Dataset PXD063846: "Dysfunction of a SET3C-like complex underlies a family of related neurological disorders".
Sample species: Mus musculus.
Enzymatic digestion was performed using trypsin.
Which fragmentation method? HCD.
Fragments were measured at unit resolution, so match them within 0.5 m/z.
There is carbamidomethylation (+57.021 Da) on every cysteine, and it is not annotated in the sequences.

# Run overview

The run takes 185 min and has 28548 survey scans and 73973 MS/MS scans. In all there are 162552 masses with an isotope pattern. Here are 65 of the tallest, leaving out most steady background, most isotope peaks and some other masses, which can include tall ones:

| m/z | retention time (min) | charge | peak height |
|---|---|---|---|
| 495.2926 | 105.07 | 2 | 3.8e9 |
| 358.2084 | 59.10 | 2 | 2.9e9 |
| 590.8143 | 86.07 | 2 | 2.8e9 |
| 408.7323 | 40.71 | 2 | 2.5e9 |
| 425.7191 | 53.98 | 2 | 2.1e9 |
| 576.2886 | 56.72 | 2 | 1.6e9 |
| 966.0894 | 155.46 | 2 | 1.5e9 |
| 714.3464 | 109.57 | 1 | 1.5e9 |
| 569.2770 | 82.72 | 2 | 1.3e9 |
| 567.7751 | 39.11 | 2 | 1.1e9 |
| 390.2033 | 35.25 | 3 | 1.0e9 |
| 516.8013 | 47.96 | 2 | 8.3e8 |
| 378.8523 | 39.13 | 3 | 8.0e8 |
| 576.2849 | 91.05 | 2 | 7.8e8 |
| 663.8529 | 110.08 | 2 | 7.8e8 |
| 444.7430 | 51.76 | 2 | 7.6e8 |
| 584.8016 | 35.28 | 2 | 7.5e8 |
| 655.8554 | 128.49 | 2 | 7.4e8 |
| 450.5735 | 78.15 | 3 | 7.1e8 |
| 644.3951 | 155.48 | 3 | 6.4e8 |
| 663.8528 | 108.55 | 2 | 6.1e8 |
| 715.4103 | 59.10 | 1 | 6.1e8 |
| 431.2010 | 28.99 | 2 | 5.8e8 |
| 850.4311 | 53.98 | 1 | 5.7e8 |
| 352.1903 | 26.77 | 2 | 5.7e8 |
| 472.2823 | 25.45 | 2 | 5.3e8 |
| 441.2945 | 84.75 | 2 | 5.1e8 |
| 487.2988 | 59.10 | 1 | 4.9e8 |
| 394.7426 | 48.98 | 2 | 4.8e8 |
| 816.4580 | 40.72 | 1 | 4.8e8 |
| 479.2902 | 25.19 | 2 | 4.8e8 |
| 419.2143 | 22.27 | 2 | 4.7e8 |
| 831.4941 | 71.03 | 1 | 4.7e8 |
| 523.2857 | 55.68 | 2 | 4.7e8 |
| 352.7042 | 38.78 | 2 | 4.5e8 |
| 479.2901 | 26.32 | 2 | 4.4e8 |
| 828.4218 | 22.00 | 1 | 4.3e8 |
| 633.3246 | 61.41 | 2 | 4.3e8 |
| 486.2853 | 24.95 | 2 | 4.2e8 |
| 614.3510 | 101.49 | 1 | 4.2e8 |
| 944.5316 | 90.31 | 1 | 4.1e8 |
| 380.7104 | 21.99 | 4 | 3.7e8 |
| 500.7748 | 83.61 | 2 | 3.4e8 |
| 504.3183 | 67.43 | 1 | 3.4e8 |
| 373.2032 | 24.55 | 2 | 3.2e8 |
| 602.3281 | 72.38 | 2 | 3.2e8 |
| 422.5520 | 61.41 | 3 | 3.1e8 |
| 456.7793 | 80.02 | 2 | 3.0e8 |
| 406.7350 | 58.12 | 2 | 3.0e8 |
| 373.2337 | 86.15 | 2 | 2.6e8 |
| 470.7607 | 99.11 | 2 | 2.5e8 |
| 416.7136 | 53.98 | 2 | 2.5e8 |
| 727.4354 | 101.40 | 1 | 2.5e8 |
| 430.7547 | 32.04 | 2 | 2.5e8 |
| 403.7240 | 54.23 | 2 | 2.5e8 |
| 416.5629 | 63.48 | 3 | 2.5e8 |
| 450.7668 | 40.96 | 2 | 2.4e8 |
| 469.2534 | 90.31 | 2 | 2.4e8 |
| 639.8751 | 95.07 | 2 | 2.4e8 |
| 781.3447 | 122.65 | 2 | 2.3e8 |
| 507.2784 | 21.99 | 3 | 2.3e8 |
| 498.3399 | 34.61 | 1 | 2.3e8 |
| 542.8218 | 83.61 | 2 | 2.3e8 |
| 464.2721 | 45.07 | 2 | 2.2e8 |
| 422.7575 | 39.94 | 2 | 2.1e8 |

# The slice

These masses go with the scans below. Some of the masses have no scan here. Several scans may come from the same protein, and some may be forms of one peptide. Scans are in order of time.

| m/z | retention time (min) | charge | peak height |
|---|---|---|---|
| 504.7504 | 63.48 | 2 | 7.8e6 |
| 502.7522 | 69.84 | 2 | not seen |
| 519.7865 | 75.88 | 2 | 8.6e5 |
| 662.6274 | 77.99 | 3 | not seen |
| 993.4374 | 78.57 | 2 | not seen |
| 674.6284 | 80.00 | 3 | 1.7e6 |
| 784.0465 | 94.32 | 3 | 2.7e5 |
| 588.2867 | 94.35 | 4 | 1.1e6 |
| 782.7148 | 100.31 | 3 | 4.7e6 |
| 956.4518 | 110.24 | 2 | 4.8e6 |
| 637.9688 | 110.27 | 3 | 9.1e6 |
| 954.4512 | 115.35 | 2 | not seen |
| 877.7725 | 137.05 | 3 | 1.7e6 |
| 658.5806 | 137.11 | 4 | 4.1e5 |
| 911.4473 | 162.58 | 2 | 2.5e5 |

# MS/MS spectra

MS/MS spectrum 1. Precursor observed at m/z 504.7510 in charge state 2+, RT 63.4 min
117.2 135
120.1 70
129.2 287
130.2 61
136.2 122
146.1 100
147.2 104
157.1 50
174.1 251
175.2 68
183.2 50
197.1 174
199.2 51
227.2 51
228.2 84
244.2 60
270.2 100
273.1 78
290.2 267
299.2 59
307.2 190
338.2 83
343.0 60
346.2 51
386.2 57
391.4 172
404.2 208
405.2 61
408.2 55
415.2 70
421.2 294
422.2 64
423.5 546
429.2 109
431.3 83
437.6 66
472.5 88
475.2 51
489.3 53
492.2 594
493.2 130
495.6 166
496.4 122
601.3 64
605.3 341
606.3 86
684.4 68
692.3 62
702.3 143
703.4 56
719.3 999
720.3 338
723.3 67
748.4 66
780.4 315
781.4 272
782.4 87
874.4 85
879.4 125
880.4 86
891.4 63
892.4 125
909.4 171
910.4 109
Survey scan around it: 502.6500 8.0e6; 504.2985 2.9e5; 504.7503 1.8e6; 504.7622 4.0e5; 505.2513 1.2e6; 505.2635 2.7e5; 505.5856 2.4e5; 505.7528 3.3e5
Ion assignments:
- 147.2: y1
- 273.1: b2-NH3
- 290.2: b2
- 307.2: y2
- 386.2: b3-H2O
- 404.2: b3
- 405.2: b3+i
- 421.2: y3
- 422.2: y3+i
- 475.2: y4-NH3
- 489.3: a4
- 492.2: y4
- 493.2: y4+i
- 495.6: prec-H2O(2+)
- 605.3: y5
- 606.3: y5+i
- 684.4: b6-H2O
- 702.3: b6 or y6-NH3
- 719.3: y6
- 720.3: y6+i
- 892.4: y7-NH3
- 909.4: y7
- 910.4: y7+i
Plausible peptides: {"VW[+3.9949]NLANCK": "fairly confident, 90%"}
From: Small ribosomal subunit protein RACK1 (Rack1, P68040)

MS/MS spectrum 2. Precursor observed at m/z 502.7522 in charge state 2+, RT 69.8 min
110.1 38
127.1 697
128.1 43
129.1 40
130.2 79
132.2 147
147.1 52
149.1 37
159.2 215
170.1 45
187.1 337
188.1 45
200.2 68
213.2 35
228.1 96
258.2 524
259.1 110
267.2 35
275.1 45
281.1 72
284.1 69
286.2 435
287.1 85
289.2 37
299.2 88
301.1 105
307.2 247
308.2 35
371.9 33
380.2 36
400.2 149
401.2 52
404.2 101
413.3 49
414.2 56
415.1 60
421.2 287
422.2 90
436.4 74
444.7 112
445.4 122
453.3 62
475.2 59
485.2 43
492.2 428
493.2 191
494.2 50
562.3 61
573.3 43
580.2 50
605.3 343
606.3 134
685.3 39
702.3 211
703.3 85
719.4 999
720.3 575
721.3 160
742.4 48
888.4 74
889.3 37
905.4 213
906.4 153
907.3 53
Relative to scan 1, the neutral mass is about 4.00 Da lighter. The peaks in common include that scan's y1, y2, y3, y4, y5 and y6. Moved by the same mass: scan 1's b2 to 286.2, b3 to 400.2, y7 to 905.4.
Ion assignments:
- 130.2: y1-NH3
- 147.1: y1
- 159.2: Imm-W
- 258.2: a2
- 286.2: b2
- 289.2: y2-H2O
- 307.2: y2
- 400.2: b3
- 401.2: b3+i
- 404.2: y3-NH3
- 421.2: y3
- 422.2: y3+i
- 453.3: y7(2+)
- 475.2: y4-NH3
- 492.2: y4
- 493.2: y4+i
- 605.3: y5
- 606.3: y5+i
- 702.3: y6-NH3
- 703.3: y6-NH3+i
- 719.4: y6
- 720.3: y6+i
- 888.4: y7-NH3
- 889.3: y7-NH3+i
- 905.4: y7
- 906.4: y7+i
Plausible peptides: {"VWNLANCK": "confident, 99%"}
From: Small ribosomal subunit protein RACK1 (Rack1, P68040)

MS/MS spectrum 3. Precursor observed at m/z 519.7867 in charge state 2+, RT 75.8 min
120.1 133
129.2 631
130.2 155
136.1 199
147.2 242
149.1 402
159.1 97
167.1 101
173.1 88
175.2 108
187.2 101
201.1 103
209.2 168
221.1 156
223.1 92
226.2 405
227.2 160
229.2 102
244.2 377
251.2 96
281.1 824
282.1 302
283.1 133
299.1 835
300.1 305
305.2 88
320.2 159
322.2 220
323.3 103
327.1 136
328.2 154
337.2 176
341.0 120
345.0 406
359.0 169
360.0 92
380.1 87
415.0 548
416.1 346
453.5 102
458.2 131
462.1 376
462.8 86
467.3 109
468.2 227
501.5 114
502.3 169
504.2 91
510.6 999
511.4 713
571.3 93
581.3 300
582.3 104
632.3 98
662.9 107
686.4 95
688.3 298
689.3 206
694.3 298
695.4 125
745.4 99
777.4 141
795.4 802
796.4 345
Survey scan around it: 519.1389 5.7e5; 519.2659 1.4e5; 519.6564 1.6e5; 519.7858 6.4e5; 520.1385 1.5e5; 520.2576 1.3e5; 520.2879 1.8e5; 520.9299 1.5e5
Ion assignments:
- 129.2: y1-H2O
- 147.2: y1
- 244.2: b2
- 327.1: b3-H2O
- 328.2: b3-NH3
- 337.2: y2
- 345.0: b3
- 458.2: b4
- 468.2: y3
- 510.6: prec-H2O(2+)
- 571.3: b5
- 581.3: y4
- 582.3: y4+i
- 694.3: y5
- 695.4: y5+i
- 777.4: y6-H2O
- 795.4: y6
- 796.4: y6+i
Plausible peptides: {"DKTIIMW[+3.9949]K": "fairly confident, 90%"}
From: Small ribosomal subunit protein RACK1 (Rack1, P68040)

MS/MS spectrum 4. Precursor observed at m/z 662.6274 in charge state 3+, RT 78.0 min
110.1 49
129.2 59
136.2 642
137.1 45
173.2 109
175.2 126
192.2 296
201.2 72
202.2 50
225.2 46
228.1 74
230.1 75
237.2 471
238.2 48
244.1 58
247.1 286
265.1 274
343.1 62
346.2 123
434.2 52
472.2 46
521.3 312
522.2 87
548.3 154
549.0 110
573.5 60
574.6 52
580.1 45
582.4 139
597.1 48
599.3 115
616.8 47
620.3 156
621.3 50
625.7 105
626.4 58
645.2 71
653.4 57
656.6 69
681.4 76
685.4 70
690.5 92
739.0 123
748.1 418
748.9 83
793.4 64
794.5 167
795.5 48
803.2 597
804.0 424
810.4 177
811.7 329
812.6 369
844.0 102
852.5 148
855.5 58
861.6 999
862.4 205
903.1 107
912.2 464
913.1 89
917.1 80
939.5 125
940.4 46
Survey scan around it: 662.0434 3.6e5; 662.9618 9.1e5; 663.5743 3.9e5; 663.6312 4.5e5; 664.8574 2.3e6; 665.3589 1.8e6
Ion assignments:
- 110.1: Imm-H
- 136.2: Imm-Y
- 175.2: y1
- 237.2: a2
- 247.1: b2-H2O
- 265.1: b2
- 346.2: b3-H2O
- 434.2: y3
- 521.3: y4
- 522.2: y4+i
- 582.4: y9(2+)
- 616.8: y10-H2O(2+)
- 620.3: y5
- 621.3: y5+i
- 625.7: y10(2+)
- 681.4: y11-H2O(2+)
- 690.5: y11(2+)
- 739.0: y12-H2O(2+)
- 748.1: y12(2+)
- 793.4: y6-NH3
- 810.4: y6
- 811.7: y13(2+)
- 852.5: y14-H2O(2+)
- 861.6: y14(2+)
- 903.1: y15-H2O(2+)
- 912.2: y15(2+)
- 939.5: y7
- 940.4: y7+i
Plausible peptides: {"YTVQDESHSEW[+3.9949]VSCVR": "fairly confident, 90%"}
From: Small ribosomal subunit protein RACK1 (Rack1, P68040)

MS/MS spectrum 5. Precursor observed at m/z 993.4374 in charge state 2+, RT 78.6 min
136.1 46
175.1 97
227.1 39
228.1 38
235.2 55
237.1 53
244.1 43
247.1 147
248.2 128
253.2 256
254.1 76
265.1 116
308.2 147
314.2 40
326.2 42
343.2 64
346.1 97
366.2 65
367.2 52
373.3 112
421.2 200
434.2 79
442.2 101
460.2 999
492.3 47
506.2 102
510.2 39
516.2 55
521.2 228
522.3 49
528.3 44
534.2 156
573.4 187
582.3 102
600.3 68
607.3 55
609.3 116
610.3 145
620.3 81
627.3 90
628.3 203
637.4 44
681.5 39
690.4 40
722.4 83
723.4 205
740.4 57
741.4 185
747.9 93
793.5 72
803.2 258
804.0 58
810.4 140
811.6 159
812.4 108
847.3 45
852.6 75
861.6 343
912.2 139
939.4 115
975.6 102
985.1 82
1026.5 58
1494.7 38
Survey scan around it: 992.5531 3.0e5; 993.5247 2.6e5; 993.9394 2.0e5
Same neutral mass as scan 4, in a different charge state. Shared peaks include scan 4's y5, y6, y7, y9(2+), y11(2+), y12(2+), y14(2+) and y15(2+).
Ion assignments:
- 175.1: y1
- 237.1: a2
- 247.1: b2-H2O
- 265.1: b2
- 346.1: b3-H2O
- 434.2: y3
- 492.3: b4
- 521.2: y4
- 522.3: y4+i
- 573.4: y9-H2O(2+)
- 582.3: y9(2+)
- 607.3: b5
- 620.3: y5
- 681.5: y11-H2O(2+)
- 690.4: y11(2+)
- 747.9: y12(2+)
- 793.5: y6-NH3
- 810.4: y6
- 861.6: y14(2+)
- 912.2: y15(2+)
- 939.4: y7
- 1026.5: y8
- 1494.7: y12
Plausible peptides: {"YTVQDESHSEW[+3.9949]VSCVR": "fairly confident, 90%"}
From: Small ribosomal subunit protein RACK1 (Rack1, P68040)

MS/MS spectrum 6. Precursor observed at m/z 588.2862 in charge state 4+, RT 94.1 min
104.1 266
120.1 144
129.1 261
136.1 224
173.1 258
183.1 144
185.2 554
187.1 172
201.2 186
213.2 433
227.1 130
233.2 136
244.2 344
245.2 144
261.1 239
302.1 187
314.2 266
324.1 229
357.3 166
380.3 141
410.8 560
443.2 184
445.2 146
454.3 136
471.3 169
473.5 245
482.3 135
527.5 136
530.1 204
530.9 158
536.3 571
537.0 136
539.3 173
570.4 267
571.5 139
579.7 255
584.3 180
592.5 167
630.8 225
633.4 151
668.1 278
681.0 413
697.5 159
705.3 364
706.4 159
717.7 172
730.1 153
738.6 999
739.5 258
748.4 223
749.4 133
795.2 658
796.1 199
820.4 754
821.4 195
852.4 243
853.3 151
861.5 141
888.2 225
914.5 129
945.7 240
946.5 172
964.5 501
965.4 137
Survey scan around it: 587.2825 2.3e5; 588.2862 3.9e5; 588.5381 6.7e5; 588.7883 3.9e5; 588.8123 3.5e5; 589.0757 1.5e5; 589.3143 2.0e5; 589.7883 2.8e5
Ion assignments:
- 104.1: Imm-M
- 129.1: y1-H2O
- 173.1: a2
- 183.1: b2-H2O
- 201.2: b2
- 227.1: y2-NH3
- 244.2: y2
- 314.2: b3-H2O
- 443.2: y4
- 633.4: y5
- 681.0: y12(2+)
- 738.6: y13(2+)
- 748.4: y6
- 749.4: y6+i
- 795.2: y14(2+)
- 861.5: y7
- 888.2: y16(2+)
- 945.7: y17(2+) or b17-H2O(2+)
Plausible peptides: {"EAMEDGEIDGNKVTLDW[+3.9949]AKPK": "fairly confident, 90%"}

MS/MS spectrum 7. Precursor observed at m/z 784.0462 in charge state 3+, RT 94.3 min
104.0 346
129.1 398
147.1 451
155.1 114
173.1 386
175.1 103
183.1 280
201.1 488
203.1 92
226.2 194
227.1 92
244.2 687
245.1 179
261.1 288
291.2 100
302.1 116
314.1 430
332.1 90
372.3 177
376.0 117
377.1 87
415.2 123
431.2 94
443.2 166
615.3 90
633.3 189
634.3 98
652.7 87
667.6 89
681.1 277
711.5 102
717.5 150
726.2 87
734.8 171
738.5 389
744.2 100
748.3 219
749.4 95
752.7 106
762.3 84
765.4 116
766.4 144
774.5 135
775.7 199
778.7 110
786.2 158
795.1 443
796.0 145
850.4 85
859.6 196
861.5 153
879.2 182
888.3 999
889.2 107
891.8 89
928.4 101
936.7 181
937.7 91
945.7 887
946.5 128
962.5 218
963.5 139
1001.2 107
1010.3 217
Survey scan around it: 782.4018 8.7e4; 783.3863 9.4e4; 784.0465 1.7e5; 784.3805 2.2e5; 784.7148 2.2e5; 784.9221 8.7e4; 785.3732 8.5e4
The same neutral mass as scan 6, at another charge and at about the same time. Shared peaks include that scan's y2, y5, y6, y7, y12(2+), y13(2+), y14(2+) and y16(2+).
Ion assignments:
- 104.0: Imm-M
- 129.1: y1-H2O
- 147.1: y1
- 173.1: a2
- 183.1: b2-H2O
- 201.1: b2
- 226.2: y2-H2O
- 244.2: y2
- 314.1: b3-H2O
- 332.1: b3
- 372.3: y3
- 431.2: y7(2+)
- 443.2: b4-H2O or y4
- 615.3: y5-H2O
- 633.3: y5
- 634.3: y5+i
- 652.7: y11(2+)
- 681.1: y12(2+)
- 738.5: y13(2+)
- 748.3: y6
- 749.4: y6+i
- 762.3: b7
- 795.1: y14(2+)
- 850.4: b16-H2O(2+) or y15-H2O(2+)
- 859.6: b16(2+) or y15(2+)
- 861.5: y7
- 888.3: y16(2+)
- 945.7: y17(2+)
- 962.5: y8
- 963.5: y8+i
- 1010.3: y18(2+)
Plausible peptides: {"EAMEDGEIDGNKVTLDW[+3.9949]AKPK": "fairly confident, 90%"}

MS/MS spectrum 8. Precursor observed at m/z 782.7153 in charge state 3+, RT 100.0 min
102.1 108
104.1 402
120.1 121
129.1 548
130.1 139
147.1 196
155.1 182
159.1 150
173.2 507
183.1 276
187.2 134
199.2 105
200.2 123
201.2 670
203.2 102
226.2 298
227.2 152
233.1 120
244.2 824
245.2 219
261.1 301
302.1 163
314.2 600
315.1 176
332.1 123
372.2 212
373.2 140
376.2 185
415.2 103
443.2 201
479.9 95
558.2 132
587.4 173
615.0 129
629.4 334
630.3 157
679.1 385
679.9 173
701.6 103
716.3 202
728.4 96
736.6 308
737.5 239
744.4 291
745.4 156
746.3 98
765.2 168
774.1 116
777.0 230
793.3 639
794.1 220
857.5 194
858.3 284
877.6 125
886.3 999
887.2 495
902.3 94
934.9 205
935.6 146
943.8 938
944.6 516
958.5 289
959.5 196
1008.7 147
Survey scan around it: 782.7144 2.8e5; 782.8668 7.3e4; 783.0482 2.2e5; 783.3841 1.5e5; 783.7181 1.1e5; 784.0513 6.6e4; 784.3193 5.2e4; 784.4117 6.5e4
Against scan 6, the neutral mass is about 3.99 Da lighter. The peaks in common include scan 6's b2, y2 and y4. Moved by the same mass, divided by the ion's charge: scan 6's y5 to 629.4, y6 to 744.4, y7 to 857.5, y12(2+) to 679.1, y13(2+) to 736.6.
Ion assignments:
- 102.1: a1
- 104.1: Imm-M
- 129.1: y1-H2O
- 147.1: y1
- 159.1: Imm-W
- 173.2: a2
- 201.2: b2
- 244.2: y2
- 332.1: b3
- 372.2: y3
- 443.2: y4
- 479.9: y8(2+)
- 629.4: y5
- 630.3: y5+i
- 679.1: y12(2+)
- 716.3: y19(3+)
- 736.6: y13(2+)
- 744.4: y6
- 793.3: y14(2+)
- 857.5: y7
- 886.3: y16(2+)
- 943.8: y17(2+)
- 958.5: y8
- 959.5: y8+i
Plausible peptides: {"EAMEDGEIDGNKVTLDWAKPK": "confident, 99%"}

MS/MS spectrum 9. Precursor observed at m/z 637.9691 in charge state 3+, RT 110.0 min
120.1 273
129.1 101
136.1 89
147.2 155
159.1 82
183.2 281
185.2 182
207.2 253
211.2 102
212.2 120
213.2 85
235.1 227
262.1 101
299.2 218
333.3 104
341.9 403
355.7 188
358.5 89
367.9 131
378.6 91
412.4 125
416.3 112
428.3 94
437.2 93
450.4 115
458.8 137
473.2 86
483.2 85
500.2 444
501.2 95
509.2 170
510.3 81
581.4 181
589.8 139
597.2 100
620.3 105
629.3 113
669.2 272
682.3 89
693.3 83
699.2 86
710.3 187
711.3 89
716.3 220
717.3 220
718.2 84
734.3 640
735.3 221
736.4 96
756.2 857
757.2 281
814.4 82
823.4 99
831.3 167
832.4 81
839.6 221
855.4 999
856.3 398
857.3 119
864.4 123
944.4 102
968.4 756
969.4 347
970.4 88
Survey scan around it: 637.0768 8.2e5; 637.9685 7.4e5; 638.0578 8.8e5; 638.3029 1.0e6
Ion assignments:
- 120.1: Imm-F
- 129.1: y1-H2O
- 147.2: y1
- 207.2: a2
- 235.1: b2
- 262.1: y2
- 416.3: b8(2+)
- 509.2: y4
- 589.8: y10(2+)
- 620.3: b6
- 669.2: y5
- 716.3: b7-H2O
- 717.3: b7-NH3
- 718.2: b7-NH3+i
- 734.3: b7
- 735.3: b7+i
- 756.2: y6
- 757.2: y6+i
- 831.3: b8
- 832.4: b8+i
- 839.6: y15(2+)
- 855.4: y7
- 856.3: y7+i
- 944.4: b9
- 968.4: y8
- 969.4: y8+i
Plausible peptides: {"FSPNSSNPIIVSCGW[+3.9949]DK": "fairly confident, 85%"}
From: Small ribosomal subunit protein RACK1 (Rack1, P68040)

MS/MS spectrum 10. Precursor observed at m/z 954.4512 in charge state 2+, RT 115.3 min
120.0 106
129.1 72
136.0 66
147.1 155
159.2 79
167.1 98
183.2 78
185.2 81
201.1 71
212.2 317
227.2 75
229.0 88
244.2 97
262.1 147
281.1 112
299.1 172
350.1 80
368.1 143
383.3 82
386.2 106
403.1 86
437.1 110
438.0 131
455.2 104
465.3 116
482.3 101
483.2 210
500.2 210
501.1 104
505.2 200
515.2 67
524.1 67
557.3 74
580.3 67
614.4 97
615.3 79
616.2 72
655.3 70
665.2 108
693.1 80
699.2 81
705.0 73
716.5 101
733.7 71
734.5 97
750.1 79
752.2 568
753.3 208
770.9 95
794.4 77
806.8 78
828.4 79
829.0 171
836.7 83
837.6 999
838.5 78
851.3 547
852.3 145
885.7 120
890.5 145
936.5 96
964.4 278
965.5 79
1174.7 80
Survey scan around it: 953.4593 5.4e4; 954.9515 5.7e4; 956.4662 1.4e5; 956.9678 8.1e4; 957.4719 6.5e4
Against scan 9, this peptide measures about 4.00 Da lighter. Recurring here: scan 9's y1 and y2. Moved by the same mass: that scan's y4 to 505.2, y5 to 665.2, y6 to 752.2, y7 to 851.3, y8 to 964.4.
Ion assignments:
- 129.1: y1-H2O
- 147.1: y1
- 159.2: Imm-W
- 244.2: y2-H2O
- 262.1: y2
- 483.2: y8(2+)
- 505.2: y4
- 515.2: b5-H2O
- 665.2: y5
- 752.2: y6
- 753.3: y6+i
- 828.4: y15-H2O(2+)
- 837.6: y15(2+)
- 851.3: y7
- 852.3: y7+i
- 964.4: y8
- 965.5: y8+i
- 1174.7: y10
Plausible peptides: {"FSPNSSNPIIVSCGWDK": "confident, 99%"}
From: Small ribosomal subunit protein RACK1 (Rack1, P68040)

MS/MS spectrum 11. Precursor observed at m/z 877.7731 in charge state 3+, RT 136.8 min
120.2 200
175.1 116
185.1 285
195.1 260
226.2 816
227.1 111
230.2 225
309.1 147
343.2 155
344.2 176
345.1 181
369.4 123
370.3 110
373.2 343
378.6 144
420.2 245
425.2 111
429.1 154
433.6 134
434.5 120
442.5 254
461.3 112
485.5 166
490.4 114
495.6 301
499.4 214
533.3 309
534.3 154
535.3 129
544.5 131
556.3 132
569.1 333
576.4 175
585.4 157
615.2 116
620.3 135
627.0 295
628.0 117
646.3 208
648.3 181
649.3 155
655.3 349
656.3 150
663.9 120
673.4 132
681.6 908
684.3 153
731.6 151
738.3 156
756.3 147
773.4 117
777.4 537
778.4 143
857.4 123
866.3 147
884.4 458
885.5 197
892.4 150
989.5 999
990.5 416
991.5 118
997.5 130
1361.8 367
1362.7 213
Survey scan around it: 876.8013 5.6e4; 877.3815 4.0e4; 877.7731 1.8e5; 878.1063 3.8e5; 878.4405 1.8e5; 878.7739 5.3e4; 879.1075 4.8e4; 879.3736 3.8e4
Ion assignments:
- 120.2: Imm-F
- 175.1: y1
- 195.1: b2
- 309.1: b3
- 378.6: b7(2+)
- 420.2: y4
- 495.6: y9(2+)
- 499.4: b9(2+)
- 533.3: y5
- 556.3: b5
- 569.1: y10(2+)
- 585.4: b11(2+)
- 627.0: b12-H2O(2+)
- 646.3: y6
- 655.3: b6
- 656.3: b6+i
- 681.6: y12(2+)
- 684.3: b13(2+)
- 738.3: b7-H2O
- 756.3: b7
- 773.4: y14-H2O(2+)
- 777.4: y7
- 778.4: y7+i
- 866.3: b8-H2O
- 884.4: b8
- 885.5: b8+i
- 892.4: y8
- 989.5: y9
- 990.5: y9+i
- 997.5: b9
- 1361.8: y12
- 1362.7: y12+i
Plausible peptides: {"GHNGW[+3.9949]VTQIATTPQFPDMILSASR": "leaning, 80%"}
From: Small ribosomal subunit protein RACK1 (Rack1, P68040), if the peptide is right

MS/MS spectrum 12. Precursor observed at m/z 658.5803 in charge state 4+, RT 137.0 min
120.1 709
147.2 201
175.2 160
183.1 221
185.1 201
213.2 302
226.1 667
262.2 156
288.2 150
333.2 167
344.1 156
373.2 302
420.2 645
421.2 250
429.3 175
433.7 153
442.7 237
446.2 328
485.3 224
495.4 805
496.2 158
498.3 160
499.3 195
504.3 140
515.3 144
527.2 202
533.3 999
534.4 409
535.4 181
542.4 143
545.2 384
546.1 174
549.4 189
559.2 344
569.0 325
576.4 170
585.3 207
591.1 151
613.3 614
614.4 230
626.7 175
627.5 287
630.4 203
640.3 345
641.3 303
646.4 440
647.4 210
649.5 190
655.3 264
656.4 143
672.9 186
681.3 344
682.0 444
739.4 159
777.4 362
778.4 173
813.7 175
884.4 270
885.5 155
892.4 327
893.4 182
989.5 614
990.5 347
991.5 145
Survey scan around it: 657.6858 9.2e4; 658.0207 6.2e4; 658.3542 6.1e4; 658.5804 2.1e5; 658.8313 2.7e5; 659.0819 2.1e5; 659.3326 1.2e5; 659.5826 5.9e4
Ion assignments:
- 120.1: Imm-F
- 175.2: y1
- 262.2: y2
- 333.2: y3
- 420.2: y4
- 421.2: y4+i
- 442.7: b8(2+)
- 495.4: y9(2+)
- 499.3: b9(2+)
- 515.3: y5-H2O
- 533.3: y5
- 534.4: y5+i
- 569.0: y10(2+)
- 585.3: b11(2+)
- 646.4: y6
- 647.4: y6+i
- 655.3: b6
- 656.4: b6+i
- 681.3: y12(2+)
- 739.4: b14-H2O(2+) or b7-NH3
- 777.4: y7
- 778.4: y7+i
- 884.4: b8
- 885.5: b8+i
- 892.4: y8
- 893.4: y8+i
- 989.5: y9
- 990.5: y9+i
Plausible peptides: {"GHNGW[+3.9949]VTQIATTPQFPDMILSASR": "leaning, 80%"}
From: Small ribosomal subunit protein RACK1 (Rack1, P68040), if the peptide is right

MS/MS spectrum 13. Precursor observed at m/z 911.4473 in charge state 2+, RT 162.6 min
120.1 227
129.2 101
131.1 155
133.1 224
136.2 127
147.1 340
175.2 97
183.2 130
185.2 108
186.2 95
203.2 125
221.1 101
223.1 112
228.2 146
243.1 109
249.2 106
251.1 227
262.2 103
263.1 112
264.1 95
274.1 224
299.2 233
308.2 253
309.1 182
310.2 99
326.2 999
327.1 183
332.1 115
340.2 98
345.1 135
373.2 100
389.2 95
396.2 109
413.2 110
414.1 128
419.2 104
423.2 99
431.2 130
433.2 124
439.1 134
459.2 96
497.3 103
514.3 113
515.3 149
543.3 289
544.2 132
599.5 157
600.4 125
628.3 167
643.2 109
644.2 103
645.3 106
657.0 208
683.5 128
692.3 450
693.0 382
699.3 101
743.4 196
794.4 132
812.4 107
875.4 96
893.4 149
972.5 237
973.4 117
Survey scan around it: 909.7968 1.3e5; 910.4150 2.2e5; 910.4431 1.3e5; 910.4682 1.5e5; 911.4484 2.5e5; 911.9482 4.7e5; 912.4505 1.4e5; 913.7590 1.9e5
Ion assignments:
- 120.1: Imm-F
- 136.2: Imm-Y
- 223.1: a2
- 251.1: b2
- 326.2: y2
- 396.2: b3-H2O
- 414.1: b3
- 439.1: y3
- 497.3: b4-H2O
- 515.3: b4
- 628.3: b5
- 692.3: b13(2+)
- 743.4: b6
- 972.5: b9
- 973.4: b9+i
Plausible peptides: {"HLYTLDGGDIINALCF": "confident, 99%"}
From: Small ribosomal subunit protein RACK1 (Rack1, P68040)

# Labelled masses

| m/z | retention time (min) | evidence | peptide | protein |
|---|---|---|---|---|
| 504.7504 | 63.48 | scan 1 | VW[+3.9949]NLANCK | Rack1 |
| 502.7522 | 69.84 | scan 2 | VWNLANCK | Rack1 |
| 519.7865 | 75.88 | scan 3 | DKTIIMW[+3.9949]K | Rack1 |
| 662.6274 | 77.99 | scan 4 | YTVQDESHSEW[+3.9949]VSCVR | Rack1 |
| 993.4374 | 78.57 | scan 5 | YTVQDESHSEW[+3.9949]VSCVR | Rack1 |
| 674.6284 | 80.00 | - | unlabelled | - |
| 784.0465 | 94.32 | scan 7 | EAMEDGEIDGNKVTLDW[+3.9949]AKPK | - |
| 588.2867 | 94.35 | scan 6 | EAMEDGEIDGNKVTLDW[+3.9949]AKPK | - |
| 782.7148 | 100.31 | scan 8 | EAMEDGEIDGNKVTLDWAKPK | - |
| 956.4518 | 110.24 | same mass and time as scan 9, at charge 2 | FSPNSSNPIIVSCGW[+3.9949]DK | Rack1 |
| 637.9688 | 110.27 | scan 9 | FSPNSSNPIIVSCGW[+3.9949]DK | Rack1 |
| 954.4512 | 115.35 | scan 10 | FSPNSSNPIIVSCGWDK | Rack1 |
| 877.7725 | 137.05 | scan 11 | GHNGW[+3.9949]VTQIATTPQFPDMILSASR (uncertain) | Rack1, if the peptide is right |
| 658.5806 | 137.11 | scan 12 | GHNGW[+3.9949]VTQIATTPQFPDMILSASR (uncertain) | Rack1, if the peptide is right |
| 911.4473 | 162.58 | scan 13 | HLYTLDGGDIINALCF | Rack1 |

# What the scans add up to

- Scans 1, 2, 3, 4, 5, 9, 10 and 13: 5 peptides of Small ribosomal subunit protein RACK1 (Rack1, P68040). These scans cover residues 37-44, 140-172, 176-183 and 226-241 of its 317 residues. Scans 11 and 12 may belong here too.